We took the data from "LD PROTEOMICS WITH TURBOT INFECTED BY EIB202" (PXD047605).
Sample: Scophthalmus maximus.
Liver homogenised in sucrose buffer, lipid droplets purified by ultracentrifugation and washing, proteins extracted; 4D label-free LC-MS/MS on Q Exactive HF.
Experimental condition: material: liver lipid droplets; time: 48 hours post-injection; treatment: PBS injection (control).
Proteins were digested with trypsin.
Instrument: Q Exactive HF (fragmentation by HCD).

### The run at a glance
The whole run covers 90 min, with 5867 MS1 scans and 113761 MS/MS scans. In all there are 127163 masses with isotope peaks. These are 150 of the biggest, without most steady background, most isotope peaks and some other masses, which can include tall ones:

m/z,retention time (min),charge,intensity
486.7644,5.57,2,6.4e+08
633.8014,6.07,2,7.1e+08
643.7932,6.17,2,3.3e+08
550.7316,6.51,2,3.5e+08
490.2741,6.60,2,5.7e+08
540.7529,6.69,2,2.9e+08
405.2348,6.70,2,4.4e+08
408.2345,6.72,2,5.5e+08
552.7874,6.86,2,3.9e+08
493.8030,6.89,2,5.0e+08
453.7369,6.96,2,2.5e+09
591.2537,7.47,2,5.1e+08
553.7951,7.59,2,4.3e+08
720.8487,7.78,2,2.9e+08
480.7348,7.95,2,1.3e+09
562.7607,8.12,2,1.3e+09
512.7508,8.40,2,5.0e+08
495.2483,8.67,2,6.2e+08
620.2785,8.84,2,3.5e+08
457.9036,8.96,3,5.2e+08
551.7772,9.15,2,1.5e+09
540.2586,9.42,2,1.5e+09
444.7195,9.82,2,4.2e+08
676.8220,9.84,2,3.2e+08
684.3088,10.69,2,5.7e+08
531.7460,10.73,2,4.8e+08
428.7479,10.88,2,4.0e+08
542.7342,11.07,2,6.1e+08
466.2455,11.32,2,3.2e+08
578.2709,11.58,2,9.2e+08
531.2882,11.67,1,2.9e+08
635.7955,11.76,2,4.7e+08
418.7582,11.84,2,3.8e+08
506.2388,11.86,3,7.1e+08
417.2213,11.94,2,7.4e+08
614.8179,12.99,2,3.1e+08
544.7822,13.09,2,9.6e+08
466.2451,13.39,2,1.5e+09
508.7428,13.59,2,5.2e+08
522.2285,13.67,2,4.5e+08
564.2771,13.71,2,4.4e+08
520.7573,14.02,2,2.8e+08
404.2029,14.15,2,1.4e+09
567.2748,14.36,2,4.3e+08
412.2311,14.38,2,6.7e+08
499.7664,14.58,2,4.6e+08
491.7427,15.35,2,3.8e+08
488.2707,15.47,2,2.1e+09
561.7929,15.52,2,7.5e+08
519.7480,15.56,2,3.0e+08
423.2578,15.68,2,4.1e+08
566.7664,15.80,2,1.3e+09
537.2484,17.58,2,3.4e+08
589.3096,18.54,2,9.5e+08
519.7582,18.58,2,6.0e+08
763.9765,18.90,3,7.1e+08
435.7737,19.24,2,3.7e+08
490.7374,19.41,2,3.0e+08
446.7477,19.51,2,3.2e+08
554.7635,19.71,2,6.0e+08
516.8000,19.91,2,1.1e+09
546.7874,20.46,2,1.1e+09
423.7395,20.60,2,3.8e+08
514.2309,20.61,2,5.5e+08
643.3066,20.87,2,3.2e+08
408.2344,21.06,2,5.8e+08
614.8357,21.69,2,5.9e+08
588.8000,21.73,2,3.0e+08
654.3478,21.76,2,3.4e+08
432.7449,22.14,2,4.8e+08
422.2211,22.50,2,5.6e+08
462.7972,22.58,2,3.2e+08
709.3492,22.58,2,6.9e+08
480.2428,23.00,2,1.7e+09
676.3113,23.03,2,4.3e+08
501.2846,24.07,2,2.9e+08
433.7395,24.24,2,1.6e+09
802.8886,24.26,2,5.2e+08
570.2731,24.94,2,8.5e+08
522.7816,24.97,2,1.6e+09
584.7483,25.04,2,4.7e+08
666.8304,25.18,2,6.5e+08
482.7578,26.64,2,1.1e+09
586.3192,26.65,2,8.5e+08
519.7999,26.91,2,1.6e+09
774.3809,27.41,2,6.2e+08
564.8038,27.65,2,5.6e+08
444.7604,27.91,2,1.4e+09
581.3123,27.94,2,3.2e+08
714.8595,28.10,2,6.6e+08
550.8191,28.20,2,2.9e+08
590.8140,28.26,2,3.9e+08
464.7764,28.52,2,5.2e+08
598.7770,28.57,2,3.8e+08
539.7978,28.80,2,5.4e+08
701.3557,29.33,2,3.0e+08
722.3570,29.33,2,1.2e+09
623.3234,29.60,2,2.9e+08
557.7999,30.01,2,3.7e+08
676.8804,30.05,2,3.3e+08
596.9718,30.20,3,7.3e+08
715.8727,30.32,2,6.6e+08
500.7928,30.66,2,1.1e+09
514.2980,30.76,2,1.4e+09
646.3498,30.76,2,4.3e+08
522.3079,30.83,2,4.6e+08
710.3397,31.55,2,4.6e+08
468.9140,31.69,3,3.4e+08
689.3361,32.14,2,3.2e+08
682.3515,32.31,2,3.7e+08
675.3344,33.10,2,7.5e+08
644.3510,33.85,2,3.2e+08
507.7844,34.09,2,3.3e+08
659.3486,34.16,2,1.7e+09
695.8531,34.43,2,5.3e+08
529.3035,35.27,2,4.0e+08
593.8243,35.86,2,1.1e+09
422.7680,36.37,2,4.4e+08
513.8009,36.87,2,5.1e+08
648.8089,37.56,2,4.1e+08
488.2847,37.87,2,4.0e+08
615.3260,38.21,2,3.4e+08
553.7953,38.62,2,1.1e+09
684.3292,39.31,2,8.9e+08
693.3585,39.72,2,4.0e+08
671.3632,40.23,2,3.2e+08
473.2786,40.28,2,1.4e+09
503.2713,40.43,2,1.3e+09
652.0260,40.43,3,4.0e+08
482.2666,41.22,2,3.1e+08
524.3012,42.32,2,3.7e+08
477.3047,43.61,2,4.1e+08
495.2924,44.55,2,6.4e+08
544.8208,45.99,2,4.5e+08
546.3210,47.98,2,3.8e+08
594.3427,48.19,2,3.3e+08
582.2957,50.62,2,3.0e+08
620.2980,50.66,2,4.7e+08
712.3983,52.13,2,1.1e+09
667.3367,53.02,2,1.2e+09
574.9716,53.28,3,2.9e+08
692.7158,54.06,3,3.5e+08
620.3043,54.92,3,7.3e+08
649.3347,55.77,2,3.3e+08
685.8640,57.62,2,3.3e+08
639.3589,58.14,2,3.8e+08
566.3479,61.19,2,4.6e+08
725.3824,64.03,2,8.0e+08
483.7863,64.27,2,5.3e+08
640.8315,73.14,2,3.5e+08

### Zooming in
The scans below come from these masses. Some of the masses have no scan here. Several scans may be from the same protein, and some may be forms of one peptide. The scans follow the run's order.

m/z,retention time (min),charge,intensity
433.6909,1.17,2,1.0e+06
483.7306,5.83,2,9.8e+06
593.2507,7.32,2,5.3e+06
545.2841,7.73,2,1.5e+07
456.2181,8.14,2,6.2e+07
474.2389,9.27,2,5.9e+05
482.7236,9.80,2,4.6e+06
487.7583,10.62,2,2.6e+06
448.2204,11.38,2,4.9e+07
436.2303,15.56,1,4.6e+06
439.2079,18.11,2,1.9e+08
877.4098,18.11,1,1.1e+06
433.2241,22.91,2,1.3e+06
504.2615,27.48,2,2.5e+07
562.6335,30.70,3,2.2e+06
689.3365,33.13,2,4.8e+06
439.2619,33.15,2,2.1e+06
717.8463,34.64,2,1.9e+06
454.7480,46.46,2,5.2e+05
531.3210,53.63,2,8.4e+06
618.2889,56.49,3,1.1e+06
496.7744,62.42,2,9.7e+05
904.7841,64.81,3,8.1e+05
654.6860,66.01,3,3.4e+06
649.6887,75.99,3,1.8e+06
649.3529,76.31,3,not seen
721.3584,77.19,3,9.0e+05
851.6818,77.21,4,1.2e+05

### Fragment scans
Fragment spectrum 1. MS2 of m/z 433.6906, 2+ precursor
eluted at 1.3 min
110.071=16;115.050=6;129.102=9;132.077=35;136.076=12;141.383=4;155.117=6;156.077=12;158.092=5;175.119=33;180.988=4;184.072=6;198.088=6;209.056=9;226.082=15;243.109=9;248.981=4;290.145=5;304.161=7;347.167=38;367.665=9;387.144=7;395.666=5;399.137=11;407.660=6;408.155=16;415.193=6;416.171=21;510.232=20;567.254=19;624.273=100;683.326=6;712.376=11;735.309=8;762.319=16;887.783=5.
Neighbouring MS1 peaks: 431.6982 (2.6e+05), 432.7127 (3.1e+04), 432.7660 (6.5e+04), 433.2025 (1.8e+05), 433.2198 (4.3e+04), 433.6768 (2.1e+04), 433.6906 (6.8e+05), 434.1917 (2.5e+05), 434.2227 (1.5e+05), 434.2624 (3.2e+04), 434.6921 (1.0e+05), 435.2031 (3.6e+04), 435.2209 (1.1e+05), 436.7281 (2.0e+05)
Likeliest peptide: NQGGYGDR 99%
Source protein: Putative cold-inducible RNA-binding protein A-like isoform 4 (SMAX5B_006134, A0A2U9BJF7)
Fragment ions:
* 115.050 = internal-GG
* 136.076 = imm(Y)
* 158.092 = y1-NH3
* 175.119 = y1
* 226.082 = b2-NH3
* 243.109 = b2
* 290.145 = y2
* 347.167 = y3
* 367.665 = y7-H2O²⁺
* 510.232 = y4
* 567.254 = y5
* 624.273 = y6
* 735.309 = y7-NH3

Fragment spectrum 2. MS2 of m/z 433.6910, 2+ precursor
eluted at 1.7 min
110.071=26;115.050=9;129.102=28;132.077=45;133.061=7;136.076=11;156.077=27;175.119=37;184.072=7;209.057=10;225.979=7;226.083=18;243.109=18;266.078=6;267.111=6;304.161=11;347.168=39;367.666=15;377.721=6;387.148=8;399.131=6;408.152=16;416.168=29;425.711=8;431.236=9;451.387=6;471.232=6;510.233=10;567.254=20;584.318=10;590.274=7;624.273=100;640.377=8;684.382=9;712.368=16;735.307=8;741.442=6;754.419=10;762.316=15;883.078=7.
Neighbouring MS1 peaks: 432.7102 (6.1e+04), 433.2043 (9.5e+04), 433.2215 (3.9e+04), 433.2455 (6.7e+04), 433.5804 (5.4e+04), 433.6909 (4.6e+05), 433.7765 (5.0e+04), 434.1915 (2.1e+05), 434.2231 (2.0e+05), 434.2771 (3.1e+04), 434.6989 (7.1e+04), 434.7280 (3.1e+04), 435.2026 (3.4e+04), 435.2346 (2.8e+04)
Same precursor as scan 1 and at about the same time. Recurring here: scan 1's b2, y1, y3, y4, y5 and y6.
Likeliest peptide: NQGGYGDR 99%
Source protein: Putative cold-inducible RNA-binding protein A-like isoform 4 (SMAX5B_006134, A0A2U9BJF7)
Fragment ions:
* 115.050 = internal-GG
* 136.076 = imm(Y)
* 175.119 = y1
* 226.083 = b2-NH3
* 243.109 = b2
* 347.168 = y3
* 367.666 = y7-H2O²⁺
* 510.233 = y4
* 567.254 = y5
* 624.273 = y6
* 735.307 = y7-NH3

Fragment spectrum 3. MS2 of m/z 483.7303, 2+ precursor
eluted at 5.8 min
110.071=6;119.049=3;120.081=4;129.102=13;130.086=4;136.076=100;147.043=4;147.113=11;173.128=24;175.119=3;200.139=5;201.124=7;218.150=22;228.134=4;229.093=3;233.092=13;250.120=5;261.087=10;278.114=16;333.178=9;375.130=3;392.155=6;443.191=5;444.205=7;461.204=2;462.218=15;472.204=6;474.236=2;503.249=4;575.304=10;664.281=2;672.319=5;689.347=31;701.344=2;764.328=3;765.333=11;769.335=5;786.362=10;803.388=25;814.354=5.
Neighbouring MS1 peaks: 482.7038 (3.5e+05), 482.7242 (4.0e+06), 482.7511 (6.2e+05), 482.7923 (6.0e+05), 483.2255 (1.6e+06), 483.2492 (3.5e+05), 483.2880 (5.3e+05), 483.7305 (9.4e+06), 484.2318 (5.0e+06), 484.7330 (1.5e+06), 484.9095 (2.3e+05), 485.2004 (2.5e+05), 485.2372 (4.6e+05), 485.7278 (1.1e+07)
Likeliest peptide: YNNIEDAK 99%
Source protein: Putative cold-inducible RNA-binding protein A-like isoform 4 (SMAX5B_006134, A0A2U9BJF7)
Fragment ions:
* 129.102 = y1-H2O
* 130.086 = y1-NH3
* 136.076 = imm(Y)
* 147.113 = y1
* 200.139 = y2-H2O
* 201.124 = y2-NH3
* 218.150 = y2
* 228.134 = internal-NI
* 229.093 = internal-NN
* 250.120 = a2
* 261.087 = b2-NH3
* 278.114 = b2
* 333.178 = y3
* 375.130 = b3-NH3
* 392.155 = b3
* 444.205 = y4-H2O
* 462.218 = y4
* 472.204 = internal-NIED
* 575.304 = y5
* 672.319 = y6-NH3
* 689.347 = y6
* 786.362 = y7-NH3
* 803.388 = y7

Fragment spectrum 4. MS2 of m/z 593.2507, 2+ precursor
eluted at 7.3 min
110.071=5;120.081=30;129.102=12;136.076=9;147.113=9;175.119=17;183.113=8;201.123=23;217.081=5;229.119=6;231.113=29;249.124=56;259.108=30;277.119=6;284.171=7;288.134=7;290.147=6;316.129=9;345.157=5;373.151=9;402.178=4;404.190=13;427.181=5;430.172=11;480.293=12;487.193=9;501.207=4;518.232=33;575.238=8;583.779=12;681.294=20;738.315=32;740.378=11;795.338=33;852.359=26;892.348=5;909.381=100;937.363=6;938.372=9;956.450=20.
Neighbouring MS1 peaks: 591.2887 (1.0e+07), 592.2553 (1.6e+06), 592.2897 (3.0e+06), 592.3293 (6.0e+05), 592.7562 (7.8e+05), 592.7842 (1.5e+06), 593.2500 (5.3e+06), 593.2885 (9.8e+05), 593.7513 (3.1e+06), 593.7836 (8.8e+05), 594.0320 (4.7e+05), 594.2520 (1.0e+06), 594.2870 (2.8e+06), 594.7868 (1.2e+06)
Likeliest peptide: EFGGGGYNNDR 99%
Source protein: Putative cold-inducible RNA-binding protein A-like isoform 4 (SMAX5B_006134, A0A2U9BJF7)
Fragment ions:
* 120.081 = imm(F)
* 136.076 = imm(Y)
* 175.119 = y1
* 249.124 = a2
* 259.108 = b2-H2O
* 277.119 = b2
* 290.147 = y2
* 316.129 = b3-H2O
* 373.151 = b4-H2O
* 404.190 = y3
* 430.172 = b5-H2O
* 487.193 = b6-H2O
* 501.207 = y4-NH3
* 518.232 = y4
* 681.294 = y5
* 738.315 = y6
* 795.338 = y7
* 852.359 = y8
* 892.348 = y9-NH3
* 909.381 = y9

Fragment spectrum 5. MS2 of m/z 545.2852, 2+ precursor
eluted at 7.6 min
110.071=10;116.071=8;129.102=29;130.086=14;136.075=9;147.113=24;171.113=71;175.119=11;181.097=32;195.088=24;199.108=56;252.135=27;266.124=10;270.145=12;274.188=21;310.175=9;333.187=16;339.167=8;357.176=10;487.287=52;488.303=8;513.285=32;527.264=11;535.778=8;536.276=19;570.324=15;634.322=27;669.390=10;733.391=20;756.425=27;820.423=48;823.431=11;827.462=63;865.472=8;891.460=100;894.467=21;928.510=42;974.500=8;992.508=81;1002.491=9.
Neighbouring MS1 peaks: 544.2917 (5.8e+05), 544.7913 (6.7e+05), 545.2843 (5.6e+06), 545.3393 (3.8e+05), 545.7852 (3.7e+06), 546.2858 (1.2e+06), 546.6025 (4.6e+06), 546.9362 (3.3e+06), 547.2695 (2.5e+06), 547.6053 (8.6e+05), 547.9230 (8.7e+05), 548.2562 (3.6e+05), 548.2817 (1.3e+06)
Likeliest peptide: no peptide assigned

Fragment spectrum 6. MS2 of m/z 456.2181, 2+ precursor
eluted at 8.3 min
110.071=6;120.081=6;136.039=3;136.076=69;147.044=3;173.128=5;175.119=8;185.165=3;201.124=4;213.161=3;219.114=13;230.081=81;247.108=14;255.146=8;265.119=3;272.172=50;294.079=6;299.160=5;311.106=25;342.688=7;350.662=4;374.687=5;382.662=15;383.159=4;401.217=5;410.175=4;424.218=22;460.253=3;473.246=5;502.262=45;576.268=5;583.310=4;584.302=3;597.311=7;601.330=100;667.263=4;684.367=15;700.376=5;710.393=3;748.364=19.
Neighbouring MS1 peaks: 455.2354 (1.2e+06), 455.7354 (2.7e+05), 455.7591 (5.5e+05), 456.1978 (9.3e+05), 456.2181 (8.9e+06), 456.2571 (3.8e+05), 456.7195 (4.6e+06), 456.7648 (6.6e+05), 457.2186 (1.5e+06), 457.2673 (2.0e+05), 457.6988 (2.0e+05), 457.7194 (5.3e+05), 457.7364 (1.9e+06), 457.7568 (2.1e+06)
Likeliest peptide: YM[+15.9949]VTEPR 99%
Source protein: Cytochrome c oxidase subunit 6C (SMAX5B_016414, A0A2U9BDU1)
Fragment ions:
* 136.076 = imm(Y)
* 173.128 = internal-VT-CO
* 175.119 = y1
* 201.124 = internal-VT
* 247.108 = b2-CH4SO
* 255.146 = y2-NH3
* 272.172 = y2
* 311.106 = b2
* 342.688 = y6-CH4SO²⁺
* 374.687 = y6²⁺
* 401.217 = y3
* 410.175 = b3
* 424.218 = prec-CH4SO²⁺
* 502.262 = y4
* 576.268 = b5-CH4SO
* 584.302 = y5-NH3
* 601.330 = y5
* 684.367 = y6-CH4SO
* 748.364 = y6

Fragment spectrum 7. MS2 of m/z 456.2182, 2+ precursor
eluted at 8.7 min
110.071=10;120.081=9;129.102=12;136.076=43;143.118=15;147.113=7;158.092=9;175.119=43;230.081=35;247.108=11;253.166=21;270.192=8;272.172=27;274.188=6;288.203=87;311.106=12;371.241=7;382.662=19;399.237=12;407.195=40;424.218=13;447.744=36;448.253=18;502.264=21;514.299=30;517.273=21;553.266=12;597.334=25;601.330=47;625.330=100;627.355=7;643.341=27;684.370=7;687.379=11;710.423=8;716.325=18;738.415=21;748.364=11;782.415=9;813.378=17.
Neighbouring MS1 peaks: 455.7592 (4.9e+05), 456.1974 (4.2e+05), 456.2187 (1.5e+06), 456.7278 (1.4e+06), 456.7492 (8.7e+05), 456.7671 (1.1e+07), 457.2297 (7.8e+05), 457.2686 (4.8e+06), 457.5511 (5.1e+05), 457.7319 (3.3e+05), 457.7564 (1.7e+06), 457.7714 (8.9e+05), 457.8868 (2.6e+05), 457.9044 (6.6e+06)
The same precursor as scan 6 and at about the same time. Shared peaks include scan 6's b2, y1, y2, y4, y5 and y6.
Likeliest peptide: YM[+15.9949]VTEPR 99%
Source protein: Cytochrome c oxidase subunit 6C (SMAX5B_016414, A0A2U9BDU1)
Fragment ions:
* 136.076 = imm(Y)
* 158.092 = y1-NH3
* 175.119 = y1
* 247.108 = b2-CH4SO
* 272.172 = y2
* 311.106 = b2
* 424.218 = prec-CH4SO²⁺
* 502.264 = y4
* 601.330 = y5
* 684.370 = y6-CH4SO
* 748.364 = y6

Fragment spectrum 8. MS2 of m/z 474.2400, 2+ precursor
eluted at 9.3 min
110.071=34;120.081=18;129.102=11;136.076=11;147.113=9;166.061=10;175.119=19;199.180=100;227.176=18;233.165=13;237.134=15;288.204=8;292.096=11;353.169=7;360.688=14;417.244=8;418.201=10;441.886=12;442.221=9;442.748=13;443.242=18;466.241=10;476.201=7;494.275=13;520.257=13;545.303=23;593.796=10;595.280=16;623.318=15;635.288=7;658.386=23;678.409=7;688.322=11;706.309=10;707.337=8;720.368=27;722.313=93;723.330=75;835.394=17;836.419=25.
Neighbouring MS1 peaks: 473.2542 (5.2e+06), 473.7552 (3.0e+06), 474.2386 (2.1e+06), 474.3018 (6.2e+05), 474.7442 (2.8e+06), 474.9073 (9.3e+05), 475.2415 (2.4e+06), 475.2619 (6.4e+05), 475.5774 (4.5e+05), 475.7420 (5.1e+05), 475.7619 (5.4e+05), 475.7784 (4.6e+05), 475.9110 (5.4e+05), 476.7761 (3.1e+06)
Likeliest peptide: none found

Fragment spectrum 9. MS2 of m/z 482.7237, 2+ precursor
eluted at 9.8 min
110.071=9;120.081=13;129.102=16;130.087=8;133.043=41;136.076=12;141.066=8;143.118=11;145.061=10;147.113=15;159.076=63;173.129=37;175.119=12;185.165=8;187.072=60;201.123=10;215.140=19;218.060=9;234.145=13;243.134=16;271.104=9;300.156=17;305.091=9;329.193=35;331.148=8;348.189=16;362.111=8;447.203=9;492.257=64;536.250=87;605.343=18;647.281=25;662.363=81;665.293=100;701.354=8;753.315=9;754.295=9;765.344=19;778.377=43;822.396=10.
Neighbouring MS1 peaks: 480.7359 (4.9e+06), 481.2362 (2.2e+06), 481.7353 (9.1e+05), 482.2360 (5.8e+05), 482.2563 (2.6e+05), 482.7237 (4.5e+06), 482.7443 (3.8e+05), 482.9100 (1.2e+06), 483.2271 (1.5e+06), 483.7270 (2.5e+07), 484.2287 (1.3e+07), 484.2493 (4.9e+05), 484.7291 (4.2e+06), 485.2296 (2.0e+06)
Likeliest peptide: DALEGMNSK 99%
Source protein: Putative cold-inducible RNA-binding protein A-like isoform 4 (SMAX5B_006134, A0A2U9BJF7)
Fragment ions:
* 129.102 = y1-H2O
* 130.087 = y1-NH3
* 147.113 = y1
* 159.076 = a2
* 187.072 = b2
* 215.140 = internal-LE-CO
* 234.145 = y2
* 243.134 = internal-LE
* 300.156 = b3
* 348.189 = y3
* 536.250 = y5
* 647.281 = y6-H2O
* 665.293 = y6
* 778.377 = y7

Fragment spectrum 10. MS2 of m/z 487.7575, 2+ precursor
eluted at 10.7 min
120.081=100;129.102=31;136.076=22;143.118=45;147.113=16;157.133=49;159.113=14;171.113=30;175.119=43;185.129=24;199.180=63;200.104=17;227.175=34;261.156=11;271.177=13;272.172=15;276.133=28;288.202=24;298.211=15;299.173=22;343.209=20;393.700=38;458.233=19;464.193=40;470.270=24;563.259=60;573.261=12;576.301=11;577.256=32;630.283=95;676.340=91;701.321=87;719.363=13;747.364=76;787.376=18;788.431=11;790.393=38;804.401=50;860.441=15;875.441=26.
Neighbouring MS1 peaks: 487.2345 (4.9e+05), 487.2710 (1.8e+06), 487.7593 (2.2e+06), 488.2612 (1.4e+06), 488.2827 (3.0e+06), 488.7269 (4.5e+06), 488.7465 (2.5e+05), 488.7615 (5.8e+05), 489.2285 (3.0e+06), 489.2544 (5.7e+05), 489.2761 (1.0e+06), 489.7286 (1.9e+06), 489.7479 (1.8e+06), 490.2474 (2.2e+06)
Likeliest peptide: VAQLVC[+57.0215]ER 99%
Source protein: Deoxyuridine 5'-triphosphate nucleotidohydrolase (DUT, A0A8D3D191)
Fragment ions:
* 143.118 = a2
* 171.113 = b2
* 175.119 = y1
* 271.177 = a3
* 299.173 = b3
* 393.700 = y6-H2O²⁺
* 464.193 = y3
* 563.259 = y4
* 676.340 = y5
* 787.376 = y6-NH3
* 804.401 = y6
* 875.441 = y7

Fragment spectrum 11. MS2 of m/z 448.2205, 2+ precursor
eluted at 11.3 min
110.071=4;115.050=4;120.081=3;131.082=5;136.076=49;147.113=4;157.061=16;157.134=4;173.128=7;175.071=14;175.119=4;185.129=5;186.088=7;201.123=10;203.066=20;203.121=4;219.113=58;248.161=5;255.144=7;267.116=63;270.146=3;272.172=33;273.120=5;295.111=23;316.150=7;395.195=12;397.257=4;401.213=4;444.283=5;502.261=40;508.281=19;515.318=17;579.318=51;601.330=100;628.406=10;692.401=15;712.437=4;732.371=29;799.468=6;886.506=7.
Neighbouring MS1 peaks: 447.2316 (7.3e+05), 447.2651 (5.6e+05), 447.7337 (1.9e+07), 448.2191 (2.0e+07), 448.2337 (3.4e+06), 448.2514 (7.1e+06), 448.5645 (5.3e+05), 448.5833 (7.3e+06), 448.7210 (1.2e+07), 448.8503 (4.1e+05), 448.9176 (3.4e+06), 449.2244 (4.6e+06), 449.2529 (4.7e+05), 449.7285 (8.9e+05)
Against scan 6, the neutral mass is about 16.00 Da lighter. Shared peaks include that scan's y1, y2, y3, y4 and y5. Moved by the same mass: scan 6's b2 to 295.111, y6 to 732.371.
Likeliest peptide: YMVTEPR 99%
Source protein: Cytochrome c oxidase subunit 6C (SMAX5B_016414, A0A2U9BDU1)
Fragment ions:
* 136.076 = imm(Y)
* 173.128 = internal-VT-CO
* 175.119 = y1
* 201.123 = internal-VT
* 255.144 = y2-NH3
* 267.116 = a2
* 272.172 = y2
* 295.111 = b2
* 401.213 = y3
* 502.261 = y4
* 601.330 = y5
* 732.371 = y6
Probable second peptide in the scan: SDIALM[+15.9949]TK/2 at m/z 447.73, with y1 147.113, b2 203.066, y2 248.161, b3 316.150, y3 395.195, y4 508.281, y5 579.318, y6 692.401

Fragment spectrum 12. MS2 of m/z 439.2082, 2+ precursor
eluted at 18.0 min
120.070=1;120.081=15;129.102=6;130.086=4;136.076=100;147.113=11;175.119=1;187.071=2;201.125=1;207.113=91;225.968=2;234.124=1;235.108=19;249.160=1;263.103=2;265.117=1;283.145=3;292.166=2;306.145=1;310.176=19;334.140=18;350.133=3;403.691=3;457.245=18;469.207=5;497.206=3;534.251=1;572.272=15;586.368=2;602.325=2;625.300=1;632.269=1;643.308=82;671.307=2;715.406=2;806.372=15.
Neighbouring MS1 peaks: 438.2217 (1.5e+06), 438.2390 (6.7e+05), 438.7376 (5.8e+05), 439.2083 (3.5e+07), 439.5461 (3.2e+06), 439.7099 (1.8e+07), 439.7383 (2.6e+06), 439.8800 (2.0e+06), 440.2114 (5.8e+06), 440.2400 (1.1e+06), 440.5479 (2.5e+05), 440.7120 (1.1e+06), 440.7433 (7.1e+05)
Likeliest peptide: AYADFYK 99%
Source protein: Cytochrome c oxidase subunit 6C (SMAX5B_016414, A0A2U9BDU1)
Fragment ions:
* 120.081 = imm(F)
* 129.102 = y1-H2O
* 130.086 = y1-NH3
* 136.076 = imm(Y)
* 147.113 = y1
* 187.071 = internal-AD
* 207.113 = a2
* 235.108 = b2
* 263.103 = internal-DF
* 292.166 = y2-H2O
* 306.145 = b3
* 310.176 = y2
* 334.140 = internal-ADF
* 350.133 = internal-YAD
* 403.691 = y6²⁺
* 457.245 = y3
* 497.206 = internal-YADF
* 572.272 = y4
* 625.300 = y5-H2O
* 643.308 = y5
* 806.372 = y6

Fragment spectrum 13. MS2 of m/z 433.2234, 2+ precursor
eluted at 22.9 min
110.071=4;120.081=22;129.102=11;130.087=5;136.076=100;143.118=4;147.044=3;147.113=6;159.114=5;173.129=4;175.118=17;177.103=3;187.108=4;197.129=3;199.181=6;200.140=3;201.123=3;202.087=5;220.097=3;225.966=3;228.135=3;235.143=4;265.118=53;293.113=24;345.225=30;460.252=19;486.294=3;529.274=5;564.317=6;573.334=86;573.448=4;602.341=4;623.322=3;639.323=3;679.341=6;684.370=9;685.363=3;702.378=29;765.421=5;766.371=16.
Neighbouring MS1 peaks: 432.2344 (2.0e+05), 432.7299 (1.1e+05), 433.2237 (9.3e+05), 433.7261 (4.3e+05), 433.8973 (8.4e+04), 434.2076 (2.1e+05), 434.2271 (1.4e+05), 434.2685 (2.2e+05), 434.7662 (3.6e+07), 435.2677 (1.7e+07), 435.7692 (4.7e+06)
Likeliest peptide: YELDGLR 90%
Source protein: Ubiquitin carboxyl-terminal hydrolase (glrx2, A0A8D3CIE6)
Fragment ions:
* 136.076 = imm(Y)
* 175.118 = y1
* 265.118 = a2
* 293.113 = b2
* 345.225 = y3
* 460.252 = y4
* 573.334 = y5
* 684.370 = y6-H2O
* 702.378 = y6

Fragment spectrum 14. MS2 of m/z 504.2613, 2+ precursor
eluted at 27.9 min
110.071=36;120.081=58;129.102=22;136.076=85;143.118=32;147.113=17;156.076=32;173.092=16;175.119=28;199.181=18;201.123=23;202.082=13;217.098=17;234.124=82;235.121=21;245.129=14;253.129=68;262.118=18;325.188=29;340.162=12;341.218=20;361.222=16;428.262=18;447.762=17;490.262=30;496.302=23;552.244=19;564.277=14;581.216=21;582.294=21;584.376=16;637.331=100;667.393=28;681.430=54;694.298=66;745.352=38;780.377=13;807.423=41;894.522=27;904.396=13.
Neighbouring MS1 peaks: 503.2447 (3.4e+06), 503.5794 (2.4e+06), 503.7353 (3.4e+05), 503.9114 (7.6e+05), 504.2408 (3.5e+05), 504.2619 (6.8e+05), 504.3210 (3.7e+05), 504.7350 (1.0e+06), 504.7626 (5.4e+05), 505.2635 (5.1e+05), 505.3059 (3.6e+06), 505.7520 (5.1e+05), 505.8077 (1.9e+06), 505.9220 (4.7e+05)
Likeliest peptide: EAGIFESVR 99%
Source protein: Cytochrome c oxidase subunit 6C (SMAX5B_016414, A0A2U9BDU1)
Fragment ions:
* 120.081 = imm(F)
* 173.092 = a2
* 175.119 = y1
* 361.222 = y3
* 490.262 = y4
* 637.331 = y5

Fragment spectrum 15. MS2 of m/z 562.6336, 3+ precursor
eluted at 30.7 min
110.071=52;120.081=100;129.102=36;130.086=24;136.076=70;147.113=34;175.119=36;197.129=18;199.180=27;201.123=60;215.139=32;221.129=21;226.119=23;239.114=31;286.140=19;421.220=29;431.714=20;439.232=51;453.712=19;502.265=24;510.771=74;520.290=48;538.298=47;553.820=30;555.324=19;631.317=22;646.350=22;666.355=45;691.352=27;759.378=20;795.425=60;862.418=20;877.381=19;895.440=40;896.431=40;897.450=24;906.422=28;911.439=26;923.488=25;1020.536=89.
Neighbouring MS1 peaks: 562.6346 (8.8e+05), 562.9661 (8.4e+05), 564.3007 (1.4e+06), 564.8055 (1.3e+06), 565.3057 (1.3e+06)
Likeliest peptide: HTLSVQPQDTVGYLK 99%
Source protein: Glutamyl-tRNA(Gln) amidotransferase subunit C, mitochondrial (GATC, A0A6A4SNT5)
Fragment ions:
* 110.071 = imm(H)
* 129.102 = y1-H2O
* 130.086 = y1-NH3
* 136.076 = imm(Y)
* 147.113 = y1
* 197.129 = internal-TL-H2O
* 201.123 = internal-LS
* 215.139 = internal-TL
* 226.119 = internal-QP
* 239.114 = b2
* 421.220 = b4-H2O
* 439.232 = b4
* 510.771 = y9²⁺
* 520.290 = b5-H2O
* 538.298 = b5
* 666.355 = b6
* 795.425 = y7
* 923.488 = y8
* 1020.536 = y9

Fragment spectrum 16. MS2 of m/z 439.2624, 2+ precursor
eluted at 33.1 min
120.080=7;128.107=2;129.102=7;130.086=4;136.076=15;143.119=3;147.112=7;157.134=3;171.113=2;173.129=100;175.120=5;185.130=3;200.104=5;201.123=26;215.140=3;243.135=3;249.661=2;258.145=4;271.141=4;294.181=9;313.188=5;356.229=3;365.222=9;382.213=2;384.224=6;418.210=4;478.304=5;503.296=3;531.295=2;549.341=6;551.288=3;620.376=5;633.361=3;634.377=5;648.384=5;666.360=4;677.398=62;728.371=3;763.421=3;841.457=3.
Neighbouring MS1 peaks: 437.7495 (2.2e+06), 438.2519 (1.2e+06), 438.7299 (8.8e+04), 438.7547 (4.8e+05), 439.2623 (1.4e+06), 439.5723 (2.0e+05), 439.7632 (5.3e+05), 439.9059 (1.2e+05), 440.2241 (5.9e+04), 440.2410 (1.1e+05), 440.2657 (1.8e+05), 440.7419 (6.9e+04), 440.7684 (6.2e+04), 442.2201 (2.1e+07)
Likeliest peptide: SLGAAIAFK 99%
Source protein: Cytochrome c oxidase subunit 6C (SMAX5B_016414, A0A2U9BDU1)
Fragment ions:
* 120.080 = imm(F)
* 129.102 = y1-H2O
* 130.086 = y1-NH3
* 143.119 = internal-LG-CO
* 147.112 = y1
* 157.134 = internal-AI-CO
* 171.113 = internal-LG
* 173.129 = a2
* 185.130 = internal-AI
* 200.104 = internal-GAA
* 201.123 = b2
* 258.145 = b3
* 294.181 = y2
* 313.188 = internal-LGAA
* 365.222 = y3
* 382.213 = b5-H2O
* 478.304 = y4
* 549.341 = y5
* 620.376 = y6
* 677.398 = y7

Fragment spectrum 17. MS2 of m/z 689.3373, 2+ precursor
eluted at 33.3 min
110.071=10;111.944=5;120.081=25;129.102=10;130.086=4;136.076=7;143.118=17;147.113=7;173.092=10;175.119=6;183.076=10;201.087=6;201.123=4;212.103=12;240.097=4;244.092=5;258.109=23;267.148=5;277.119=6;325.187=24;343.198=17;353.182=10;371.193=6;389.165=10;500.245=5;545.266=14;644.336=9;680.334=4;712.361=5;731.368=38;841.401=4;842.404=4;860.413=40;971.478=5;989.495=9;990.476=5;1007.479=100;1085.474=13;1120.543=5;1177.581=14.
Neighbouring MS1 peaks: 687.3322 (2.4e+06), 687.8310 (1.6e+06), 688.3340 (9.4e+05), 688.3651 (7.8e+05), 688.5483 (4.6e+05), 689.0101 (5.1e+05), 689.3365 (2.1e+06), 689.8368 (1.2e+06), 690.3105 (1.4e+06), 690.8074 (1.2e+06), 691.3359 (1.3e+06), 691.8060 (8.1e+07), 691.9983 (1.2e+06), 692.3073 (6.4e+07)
Against scan 14, the neutral mass is about 370.15 Da heavier. Moved by the same mass: scan 14's y1 to 545.266 (y5 here), y3 to 731.368 (y7 here), y4 to 860.413 (y8 here), y5 to 1007.479 (y9 here).
Likeliest peptide: EAGIFESVRPSGE 99%
Source protein: Cytochrome c oxidase subunit 6C (SMAX5B_016414, A0A2U9BDU1)
Fragment ions:
* 120.081 = imm(F)
* 173.092 = a2
* 183.076 = b2-H2O
* 201.087 = b2
* 240.097 = b3-H2O
* 258.109 = b3
* 277.119 = internal-FE
* 343.198 = a4
* 353.182 = b4-H2O
* 371.193 = b4
* 389.165 = y4
* 500.245 = b5-H2O
* 545.266 = y5
* 644.336 = y6
* 680.334 = prec-H2O²⁺
* 731.368 = y7
* 842.404 = y8-H2O
* 860.413 = y8
* 989.495 = b9
* 1007.479 = y9
* 1177.581 = y11

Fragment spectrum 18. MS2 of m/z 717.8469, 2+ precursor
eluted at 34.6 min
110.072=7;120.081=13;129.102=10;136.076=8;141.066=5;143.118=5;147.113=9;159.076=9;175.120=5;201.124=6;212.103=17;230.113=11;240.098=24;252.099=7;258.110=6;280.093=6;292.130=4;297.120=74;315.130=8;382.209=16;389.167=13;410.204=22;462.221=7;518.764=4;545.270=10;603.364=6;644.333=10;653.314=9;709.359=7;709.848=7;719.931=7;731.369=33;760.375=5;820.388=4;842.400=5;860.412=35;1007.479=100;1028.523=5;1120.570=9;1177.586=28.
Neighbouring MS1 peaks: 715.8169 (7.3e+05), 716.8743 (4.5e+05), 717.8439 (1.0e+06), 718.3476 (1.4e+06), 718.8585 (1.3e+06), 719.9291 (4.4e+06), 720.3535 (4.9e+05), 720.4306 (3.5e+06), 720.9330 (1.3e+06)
Likeliest peptide: E[+57.0215]AGIFESVRPSGE 45% or [+57.0215]-EAGIFESVRPSGE 5%
The site of the modification is ambiguous.
Source protein: Cytochrome c oxidase subunit 6C (SMAX5B_016414, A0A2U9BDU1), if the peptide is right
Fragment ions for the leading candidate:
* 120.081 = imm(F)
* 159.076 = a1
* 230.113 = a2
* 240.098 = b2-H2O
* 258.110 = b2
* 297.120 = b3-H2O
* 315.130 = b3
* 389.167 = y4
* 410.204 = b4-H2O
* 545.270 = y5
* 644.333 = y6
* 731.369 = y7
* 842.400 = y8-H2O
* 860.412 = y8
* 1007.479 = y9
* 1028.523 = b9-H2O
* 1120.570 = y10
* 1177.586 = y11

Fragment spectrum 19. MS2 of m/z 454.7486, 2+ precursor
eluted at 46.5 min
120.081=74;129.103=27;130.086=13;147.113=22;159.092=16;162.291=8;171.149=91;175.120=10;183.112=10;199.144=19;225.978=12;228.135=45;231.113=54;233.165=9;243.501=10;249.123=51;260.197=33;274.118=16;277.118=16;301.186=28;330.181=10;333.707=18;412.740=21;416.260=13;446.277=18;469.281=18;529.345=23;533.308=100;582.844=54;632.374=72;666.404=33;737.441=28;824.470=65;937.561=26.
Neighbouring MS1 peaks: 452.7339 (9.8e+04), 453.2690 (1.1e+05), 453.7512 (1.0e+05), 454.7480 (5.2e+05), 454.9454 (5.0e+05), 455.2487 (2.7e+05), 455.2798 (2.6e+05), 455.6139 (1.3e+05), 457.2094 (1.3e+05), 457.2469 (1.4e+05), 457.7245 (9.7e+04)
Likeliest peptide: EFVSWLK 95%
Source protein: Glucagon / GIP / secretin / VIP family domain-containing protein (F2P81_021212, A0A6A4S2K6)
Fragment ions:
* 120.081 = imm(F)
* 129.103 = y1-H2O
* 130.086 = y1-NH3
* 147.113 = y1
* 159.092 = imm(W)
* 249.123 = a2
* 260.197 = y2
* 277.118 = b2
* 446.277 = y3
* 533.308 = y4
* 632.374 = y5
Probable second peptide in the scan: VVGGLLSAHLLAGR/3 at m/z 454.95, with y1 175.120, b2 199.144, y4 416.260, y5 529.345, y6 666.404, y7 737.441, y8 824.470, y9 937.561

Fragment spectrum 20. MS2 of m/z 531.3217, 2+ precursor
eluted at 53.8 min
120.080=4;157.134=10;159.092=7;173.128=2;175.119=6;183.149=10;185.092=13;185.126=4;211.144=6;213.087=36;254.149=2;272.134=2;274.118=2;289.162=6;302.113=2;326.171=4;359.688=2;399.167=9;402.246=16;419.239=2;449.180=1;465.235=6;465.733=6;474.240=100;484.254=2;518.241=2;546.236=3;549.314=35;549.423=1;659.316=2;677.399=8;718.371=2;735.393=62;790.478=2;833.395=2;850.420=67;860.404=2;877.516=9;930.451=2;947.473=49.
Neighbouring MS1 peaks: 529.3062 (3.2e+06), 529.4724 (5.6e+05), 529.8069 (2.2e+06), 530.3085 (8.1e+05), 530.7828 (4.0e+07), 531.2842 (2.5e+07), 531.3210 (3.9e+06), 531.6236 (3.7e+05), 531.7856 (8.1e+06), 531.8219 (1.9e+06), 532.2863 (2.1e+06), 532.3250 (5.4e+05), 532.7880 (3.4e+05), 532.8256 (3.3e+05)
Likeliest peptide: ALSLGAAIAFK 40%
Source protein: Cytochrome c oxidase subunit 6C (SMAX5B_016414, A0A2U9BDU1), if the peptide is right
Fragment ions:
* 120.080 = imm(F)
* 157.134 = a2
* 185.126 = b2
* 254.149 = b3-H2O
* 677.399 = y7
* 790.478 = y8
* 877.516 = y9

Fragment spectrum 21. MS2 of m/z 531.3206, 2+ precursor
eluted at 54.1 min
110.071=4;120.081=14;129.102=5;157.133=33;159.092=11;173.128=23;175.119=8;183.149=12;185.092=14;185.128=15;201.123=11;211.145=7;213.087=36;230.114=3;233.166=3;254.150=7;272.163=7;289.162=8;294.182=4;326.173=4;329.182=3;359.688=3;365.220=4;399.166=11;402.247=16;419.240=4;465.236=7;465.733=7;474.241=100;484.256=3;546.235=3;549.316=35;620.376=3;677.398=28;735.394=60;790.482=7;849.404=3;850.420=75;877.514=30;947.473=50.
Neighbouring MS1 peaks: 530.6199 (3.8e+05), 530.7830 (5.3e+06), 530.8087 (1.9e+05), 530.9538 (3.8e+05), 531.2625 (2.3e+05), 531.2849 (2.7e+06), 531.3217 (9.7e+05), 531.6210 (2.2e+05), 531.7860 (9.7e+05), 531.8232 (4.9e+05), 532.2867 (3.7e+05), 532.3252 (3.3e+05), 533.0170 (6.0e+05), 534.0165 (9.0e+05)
Compared with scan 16, the neutral mass is about 184.12 Da heavier. Shared peaks include scan 16's y2, y3, y6 and y7.
Likeliest peptide: ALSLGAAIAFK 99%
Source protein: Cytochrome c oxidase subunit 6C (SMAX5B_016414, A0A2U9BDU1)
Fragment ions:
* 120.081 = imm(F)
* 129.102 = y1-H2O
* 157.133 = a2
* 185.128 = b2
* 254.150 = b3-H2O
* 272.163 = b3
* 294.182 = y2
* 329.182 = internal-SLGA
* 365.220 = y3
* 620.376 = y6
* 677.398 = y7
* 790.482 = y8
* 877.514 = y9

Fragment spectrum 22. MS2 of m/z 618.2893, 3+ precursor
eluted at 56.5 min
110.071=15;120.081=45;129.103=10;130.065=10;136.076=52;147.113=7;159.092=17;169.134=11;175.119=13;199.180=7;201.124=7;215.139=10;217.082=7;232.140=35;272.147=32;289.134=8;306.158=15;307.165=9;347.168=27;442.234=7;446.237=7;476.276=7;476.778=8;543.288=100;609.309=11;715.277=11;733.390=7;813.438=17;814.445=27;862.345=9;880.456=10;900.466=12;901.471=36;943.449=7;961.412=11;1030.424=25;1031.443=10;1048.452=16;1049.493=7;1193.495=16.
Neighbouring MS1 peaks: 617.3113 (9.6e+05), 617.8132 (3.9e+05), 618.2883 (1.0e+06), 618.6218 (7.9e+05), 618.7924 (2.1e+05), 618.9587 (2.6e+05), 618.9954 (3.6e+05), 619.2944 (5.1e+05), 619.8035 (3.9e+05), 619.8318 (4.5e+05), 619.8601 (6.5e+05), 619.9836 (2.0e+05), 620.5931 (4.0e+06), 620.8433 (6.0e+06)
Likeliest peptide: DEDAFHFVSYVPVN[+0.9840]GR 99%
Source protein: Ubiquitin carboxyl-terminal hydrolase (glrx2, A0A8D3CIE6)
Fragment ions:
* 110.071 = imm(H)
* 120.081 = imm(F)
* 136.076 = imm(Y)
* 175.119 = y1
* 217.082 = a2
* 232.140 = y2
* 272.147 = y5²⁺
* 347.168 = y3
* 446.237 = y4
* 543.288 = y5
* 715.277 = b6
* 862.345 = b7
* 961.412 = b8
* 1030.424 = b9-H2O
* 1048.452 = b9
* 1193.495 = b10-H2O

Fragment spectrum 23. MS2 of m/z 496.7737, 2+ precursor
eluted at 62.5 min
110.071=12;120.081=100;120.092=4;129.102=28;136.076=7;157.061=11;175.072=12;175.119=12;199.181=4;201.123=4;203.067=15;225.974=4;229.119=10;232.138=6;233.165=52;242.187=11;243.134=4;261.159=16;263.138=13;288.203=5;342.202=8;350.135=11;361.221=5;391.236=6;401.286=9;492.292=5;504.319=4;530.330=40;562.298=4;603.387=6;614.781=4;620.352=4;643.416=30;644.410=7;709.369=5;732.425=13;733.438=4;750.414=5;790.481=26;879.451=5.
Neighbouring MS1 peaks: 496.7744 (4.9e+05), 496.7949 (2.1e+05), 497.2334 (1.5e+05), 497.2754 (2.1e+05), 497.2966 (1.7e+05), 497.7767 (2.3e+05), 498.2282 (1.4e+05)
Likeliest peptide: SDFLELLR 99%
Source protein: DNA/RNA-binding protein KIN17 (SMAX5B_010549, A0A2U9B2X2)
Fragment ions:
* 120.081 = imm(F)
* 175.072 = a2
* 175.119 = y1
* 203.067 = b2
* 233.165 = internal-FL-CO
* 243.134 = internal-LE
* 261.159 = internal-FL
* 288.203 = y2
* 350.135 = b3
* 401.286 = y3
* 530.330 = y4
* 643.416 = y5
* 790.481 = y6

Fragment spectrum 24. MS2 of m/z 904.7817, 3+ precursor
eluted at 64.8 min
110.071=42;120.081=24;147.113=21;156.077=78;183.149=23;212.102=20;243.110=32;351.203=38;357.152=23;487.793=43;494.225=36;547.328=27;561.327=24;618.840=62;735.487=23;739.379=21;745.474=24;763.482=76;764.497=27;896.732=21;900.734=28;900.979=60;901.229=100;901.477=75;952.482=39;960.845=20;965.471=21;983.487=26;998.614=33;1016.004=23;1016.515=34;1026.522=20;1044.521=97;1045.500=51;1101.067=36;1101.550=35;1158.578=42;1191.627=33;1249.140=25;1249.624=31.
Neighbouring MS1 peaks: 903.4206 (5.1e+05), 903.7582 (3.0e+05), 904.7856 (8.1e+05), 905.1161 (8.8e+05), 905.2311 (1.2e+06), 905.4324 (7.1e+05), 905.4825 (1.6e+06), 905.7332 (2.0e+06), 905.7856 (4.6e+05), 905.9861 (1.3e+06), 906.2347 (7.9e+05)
Likeliest peptide: EGPIDLGTC[+57.0215]NQDDWISAVRPVIEK 90%
Source protein: Ubiquitin carboxyl-terminal hydrolase (glrx2, A0A8D3CIE6)
Fragment ions:
* 147.113 = y1
* 494.225 = b5-H2O
* 965.471 = y16²⁺
* 998.614 = y9
* 1016.004 = y17²⁺
* 1016.515 = y17²⁺ isotope
* 1044.521 = y18²⁺
* 1101.067 = y19²⁺
* 1158.578 = y20²⁺

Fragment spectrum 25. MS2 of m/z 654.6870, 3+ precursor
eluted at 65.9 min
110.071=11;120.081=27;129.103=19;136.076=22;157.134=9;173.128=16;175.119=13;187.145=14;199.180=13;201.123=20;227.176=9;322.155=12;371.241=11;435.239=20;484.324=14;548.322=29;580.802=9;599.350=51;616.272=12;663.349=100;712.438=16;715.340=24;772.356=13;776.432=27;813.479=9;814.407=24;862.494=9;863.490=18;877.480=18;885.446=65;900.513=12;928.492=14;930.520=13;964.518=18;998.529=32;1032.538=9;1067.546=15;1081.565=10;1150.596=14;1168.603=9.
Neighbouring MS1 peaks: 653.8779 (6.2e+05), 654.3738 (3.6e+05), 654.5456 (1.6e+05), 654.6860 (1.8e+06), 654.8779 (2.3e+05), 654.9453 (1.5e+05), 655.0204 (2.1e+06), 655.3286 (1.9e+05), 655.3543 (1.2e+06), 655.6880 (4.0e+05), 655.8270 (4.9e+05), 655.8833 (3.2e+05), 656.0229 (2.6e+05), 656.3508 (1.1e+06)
Likeliest peptide: LSDYHVVALSTIDLLM[+15.9949]R 99%
Source protein: Glutamyl-tRNA(Gln) amidotransferase subunit C, mitochondrial (GATC, A0A6A4SNT5)
Fragment ions:
* 110.071 = imm(H)
* 136.076 = imm(Y)
* 173.128 = a2
* 175.119 = y1
* 199.180 = internal-LL-CO
* 201.123 = b2
* 227.176 = internal-LL
* 322.155 = y2
* 371.241 = y3-CH4SO
* 435.239 = y3
* 484.324 = y4-CH4SO
* 548.322 = y4
* 599.350 = y5-CH4SO
* 616.272 = b5
* 663.349 = y5
* 712.438 = y6-CH4SO
* 715.340 = b6
* 776.432 = y6
* 813.479 = y7-CH4SO
* 814.407 = b7
* 877.480 = y7
* 885.446 = b8
* 900.513 = y8-CH4SO
* 964.518 = y8
* 998.529 = b9
* 1067.546 = b10-H2O
* 1168.603 = b11-H2O

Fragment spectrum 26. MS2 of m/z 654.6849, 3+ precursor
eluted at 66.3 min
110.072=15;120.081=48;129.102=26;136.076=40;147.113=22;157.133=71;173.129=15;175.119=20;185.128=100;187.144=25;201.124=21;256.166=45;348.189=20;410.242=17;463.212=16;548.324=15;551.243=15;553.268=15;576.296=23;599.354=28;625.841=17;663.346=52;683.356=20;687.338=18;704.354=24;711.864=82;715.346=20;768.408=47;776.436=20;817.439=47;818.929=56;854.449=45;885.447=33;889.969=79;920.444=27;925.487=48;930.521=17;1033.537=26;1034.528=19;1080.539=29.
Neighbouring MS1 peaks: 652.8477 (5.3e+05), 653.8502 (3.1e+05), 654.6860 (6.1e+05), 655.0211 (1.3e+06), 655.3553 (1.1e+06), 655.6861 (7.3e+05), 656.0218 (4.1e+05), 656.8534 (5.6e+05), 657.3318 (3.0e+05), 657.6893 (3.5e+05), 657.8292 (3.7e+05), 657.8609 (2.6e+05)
Same precursor as scan 25 and at about the same time. The peaks in common include scan 25's b2, b6, b8, y1, y4, y5 and y6.
Likeliest peptide: LSDYHVVALSTIDLLM[+15.9949]R 90%
Source protein: Glutamyl-tRNA(Gln) amidotransferase subunit C, mitochondrial (GATC, A0A6A4SNT5)
Fragment ions:
* 110.072 = imm(H)
* 136.076 = imm(Y)
* 173.129 = a2
* 175.119 = y1
* 201.124 = b2
* 548.324 = y4
* 599.354 = y5-CH4SO
* 663.346 = y5
* 715.346 = b6
* 776.436 = y6
* 885.447 = b8

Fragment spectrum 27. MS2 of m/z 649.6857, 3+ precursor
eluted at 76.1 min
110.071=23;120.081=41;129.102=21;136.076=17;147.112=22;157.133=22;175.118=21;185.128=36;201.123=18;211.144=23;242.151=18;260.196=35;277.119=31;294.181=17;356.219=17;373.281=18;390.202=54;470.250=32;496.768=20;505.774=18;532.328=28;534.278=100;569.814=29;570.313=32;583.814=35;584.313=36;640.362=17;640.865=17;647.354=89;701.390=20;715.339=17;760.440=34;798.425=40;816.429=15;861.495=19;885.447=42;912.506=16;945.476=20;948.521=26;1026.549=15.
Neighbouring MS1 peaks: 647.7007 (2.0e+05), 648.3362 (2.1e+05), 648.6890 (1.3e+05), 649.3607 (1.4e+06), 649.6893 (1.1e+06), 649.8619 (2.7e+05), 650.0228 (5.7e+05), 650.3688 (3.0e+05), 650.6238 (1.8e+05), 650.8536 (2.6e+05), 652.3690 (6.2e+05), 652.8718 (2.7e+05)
Likeliest peptide: LSDYHVVALSTIDLLMR with an M+1 precursor 99%
Source protein: Glutamyl-tRNA(Gln) amidotransferase subunit C, mitochondrial (GATC, A0A6A4SNT5)
Fragment ions:
* 110.071 = imm(H)
* 136.076 = imm(Y)
* 175.118 = y1
* 201.123 = b2
* 532.328 = y4
* 534.278 = b10-H2O²⁺
* 647.354 = y5
* 715.339 = b6
* 760.440 = y6
* 861.495 = y7
* 885.447 = b8
* 948.521 = y8

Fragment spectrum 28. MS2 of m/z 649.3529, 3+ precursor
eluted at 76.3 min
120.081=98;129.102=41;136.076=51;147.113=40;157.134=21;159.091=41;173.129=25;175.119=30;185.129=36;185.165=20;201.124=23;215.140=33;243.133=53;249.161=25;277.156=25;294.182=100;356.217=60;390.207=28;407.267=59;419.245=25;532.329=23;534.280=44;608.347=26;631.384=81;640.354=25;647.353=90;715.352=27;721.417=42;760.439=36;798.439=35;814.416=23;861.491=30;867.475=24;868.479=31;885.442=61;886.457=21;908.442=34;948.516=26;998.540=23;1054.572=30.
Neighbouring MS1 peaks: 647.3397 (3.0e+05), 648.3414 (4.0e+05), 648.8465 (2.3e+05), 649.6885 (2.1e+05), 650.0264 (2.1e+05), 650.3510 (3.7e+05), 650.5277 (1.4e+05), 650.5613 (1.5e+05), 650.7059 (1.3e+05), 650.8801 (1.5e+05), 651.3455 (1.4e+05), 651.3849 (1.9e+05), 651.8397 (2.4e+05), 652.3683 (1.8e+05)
Compared with scan 26, this peptide measures about 16.00 Da lighter. Recurring here: scan 26's b2, b6, b8 and y1. Moved by the same mass: that scan's y4 to 532.329, y5 to 647.353, y6 to 760.439.
Likeliest peptide: LSDYHVVALSTIDLLMR 99%
Source protein: Glutamyl-tRNA(Gln) amidotransferase subunit C, mitochondrial (GATC, A0A6A4SNT5)
Fragment ions:
* 136.076 = imm(Y)
* 173.129 = a2
* 175.119 = y1
* 201.124 = b2
* 419.245 = y3
* 532.329 = y4
* 534.280 = b10-H2O²⁺
* 647.353 = y5
* 715.352 = b6
* 760.439 = y6
* 814.416 = b7
* 861.491 = y7
* 885.442 = b8
* 886.457 = b16²⁺
* 948.516 = y8
* 998.540 = b9

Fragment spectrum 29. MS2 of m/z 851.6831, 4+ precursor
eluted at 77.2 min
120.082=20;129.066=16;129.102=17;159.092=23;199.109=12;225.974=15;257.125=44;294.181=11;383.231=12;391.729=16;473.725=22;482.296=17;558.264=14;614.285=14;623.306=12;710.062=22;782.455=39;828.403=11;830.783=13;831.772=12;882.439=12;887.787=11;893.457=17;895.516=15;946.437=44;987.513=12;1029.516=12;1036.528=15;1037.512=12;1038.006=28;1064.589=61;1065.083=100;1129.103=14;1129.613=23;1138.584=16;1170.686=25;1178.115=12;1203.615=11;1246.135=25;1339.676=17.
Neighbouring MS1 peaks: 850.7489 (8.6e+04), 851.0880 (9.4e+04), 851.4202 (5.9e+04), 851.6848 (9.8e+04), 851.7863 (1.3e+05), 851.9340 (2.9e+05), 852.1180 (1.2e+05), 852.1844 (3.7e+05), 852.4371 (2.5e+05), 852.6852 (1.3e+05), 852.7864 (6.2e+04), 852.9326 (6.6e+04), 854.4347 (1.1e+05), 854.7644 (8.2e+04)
Likeliest peptide: GAQVEEIWSM[+15.9949]EPENFDNLKPVHGLIFLFK 90%
Source protein: Ubiquitin carboxyl-terminal hydrolase (glrx2, A0A8D3CIE6)
Fragment ions:
* 120.082 = imm(F)
* 129.066 = b2
* 129.102 = y1-H2O
* 159.092 = imm(W)
* 257.125 = b3
* 294.181 = y2
* 614.285 = b6
* 710.062 = y18³⁺
* 1037.512 = b27³⁺
* 1064.589 = y18²⁺
* 1065.083 = y18²⁺ isotope
* 1129.103 = y19²⁺
* 1129.613 = y19²⁺ isotope
* 1170.686 = y10
* 1246.135 = y21²⁺

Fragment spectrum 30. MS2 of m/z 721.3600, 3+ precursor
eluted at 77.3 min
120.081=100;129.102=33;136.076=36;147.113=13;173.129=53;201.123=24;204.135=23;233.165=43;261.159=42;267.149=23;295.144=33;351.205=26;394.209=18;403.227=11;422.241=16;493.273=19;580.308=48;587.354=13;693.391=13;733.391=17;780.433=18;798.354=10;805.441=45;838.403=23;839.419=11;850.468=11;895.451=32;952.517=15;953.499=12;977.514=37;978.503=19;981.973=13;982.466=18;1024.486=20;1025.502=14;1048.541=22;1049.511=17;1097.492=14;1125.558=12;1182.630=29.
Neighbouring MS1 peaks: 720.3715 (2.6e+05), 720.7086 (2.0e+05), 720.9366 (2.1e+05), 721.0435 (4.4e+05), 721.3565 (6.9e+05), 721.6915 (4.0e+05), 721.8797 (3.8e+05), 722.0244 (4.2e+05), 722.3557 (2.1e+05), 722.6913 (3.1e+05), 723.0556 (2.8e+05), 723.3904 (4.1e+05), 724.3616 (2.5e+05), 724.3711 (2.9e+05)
Likeliest peptide: LFVGGLSFDTTEDSLSAAFGK 99%
Source protein: Putative cold-inducible RNA-binding protein A-like isoform 4 (SMAX5B_006134, A0A2U9BJF7)
Fragment ions:
* 120.081 = imm(F)
* 129.102 = y1-H2O
* 147.113 = y1
* 173.129 = internal-LS-CO
* 201.123 = internal-LS
* 204.135 = y2
* 233.165 = a2
* 261.159 = b2
* 351.205 = y3
* 422.241 = y4
* 493.273 = y5
* 580.308 = y6
* 587.354 = b6
* 693.391 = y7
* 780.433 = y8
* 895.451 = y9
* 1024.486 = y10
* 1125.558 = y11

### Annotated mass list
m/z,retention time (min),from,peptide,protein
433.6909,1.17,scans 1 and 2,NQGGYGDR,Putative cold-inducible RNA-binding protein A-like isoform 4 (A0A2U9BJF7)
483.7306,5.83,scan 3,YNNIEDAK,Putative cold-inducible RNA-binding protein A-like isoform 4 (A0A2U9BJF7)
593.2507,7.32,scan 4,EFGGGGYNNDR,Putative cold-inducible RNA-binding protein A-like isoform 4 (A0A2U9BJF7)
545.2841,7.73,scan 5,unknown,-
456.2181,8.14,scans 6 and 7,YM[+15.9949]VTEPR,Cytochrome c oxidase subunit 6C (A0A2U9BDU1)
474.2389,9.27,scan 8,unknown,-
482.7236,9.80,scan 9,DALEGMNSK,Putative cold-inducible RNA-binding protein A-like isoform 4 (A0A2U9BJF7)
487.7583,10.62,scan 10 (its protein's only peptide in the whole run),VAQLVC[+57.0215]ER,DUT (rests on one peptide)
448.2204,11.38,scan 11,YMVTEPR,Cytochrome c oxidase subunit 6C (A0A2U9BDU1)
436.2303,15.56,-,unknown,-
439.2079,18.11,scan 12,AYADFYK,Cytochrome c oxidase subunit 6C (A0A2U9BDU1)
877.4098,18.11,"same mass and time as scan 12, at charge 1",AYADFYK,Cytochrome c oxidase subunit 6C (A0A2U9BDU1)
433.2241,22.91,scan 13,YELDGLR,glrx2
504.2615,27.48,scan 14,EAGIFESVR,Cytochrome c oxidase subunit 6C (A0A2U9BDU1)
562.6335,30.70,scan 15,HTLSVQPQDTVGYLK,GATC
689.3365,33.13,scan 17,EAGIFESVRPSGE,Cytochrome c oxidase subunit 6C (A0A2U9BDU1)
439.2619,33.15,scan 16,SLGAAIAFK,Cytochrome c oxidase subunit 6C (A0A2U9BDU1)
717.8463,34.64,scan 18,E[+57.0215]AGIFESVRPSGE (only a guess),"Cytochrome c oxidase subunit 6C (A0A2U9BDU1), if the peptide is right"
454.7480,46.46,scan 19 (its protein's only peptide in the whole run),EFVSWLK,Glucagon / GIP / secretin / VIP family domain-containing protein (A0A6A4S2K6) (rests on one peptide)
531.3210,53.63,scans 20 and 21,ALSLGAAIAFK,Cytochrome c oxidase subunit 6C (A0A2U9BDU1)
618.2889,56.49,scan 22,DEDAFHFVSYVPVN[+0.9840]GR,glrx2
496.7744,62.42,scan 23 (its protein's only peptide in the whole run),SDFLELLR,DNA/RNA-binding protein KIN17 (A0A2U9B2X2) (rests on one peptide)
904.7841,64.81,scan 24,EGPIDLGTC[+57.0215]NQDDWISAVRPVIEK,glrx2
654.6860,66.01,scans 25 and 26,LSDYHVVALSTIDLLM[+15.9949]R,GATC
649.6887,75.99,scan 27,LSDYHVVALSTIDLLMR with an M+1 precursor,GATC
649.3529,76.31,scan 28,LSDYHVVALSTIDLLMR,GATC
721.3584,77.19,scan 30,LFVGGLSFDTTEDSLSAAFGK,Putative cold-inducible RNA-binding protein A-like isoform 4 (A0A2U9BJF7)
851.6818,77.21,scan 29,GAQVEEIWSM[+15.9949]EPENFDNLKPVHGLIFLFK,glrx2

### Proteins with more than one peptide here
- Scans 1, 2, 3, 4, 9 and 30: 5 peptides of Putative cold-inducible RNA-binding protein A-like isoform 4 (SMAX5B_006134, A0A2U9BJF7). These scans cover residues 7-27, 53-69, 116-126 and 176-183 of its 198 residues.
- Scans 6, 7, 11, 12, 14, 16, 17 and 21: 6 peptides of Cytochrome c oxidase subunit 6C (SMAX5B_016414, A0A2U9BDU1). These scans cover residues 861-878, 881-887 and 900-912 of its 912 residues. Scans 18 and 20 may belong here too.
- Scans 13, 22, 24 and 29: 4 peptides of Ubiquitin carboxyl-terminal hydrolase (glrx2, A0A8D3CIE6). These scans cover residues 29-57, 159-174 and 176-206 of its 384 residues.
- Scans 15, 25, 26, 27 and 28: 2 peptides of Glutamyl-tRNA(Gln) amidotransferase subunit C, mitochondrial (GATC, A0A6A4SNT5). These scans cover residues 1518-1532 and 1643-1659 of its 1663 residues.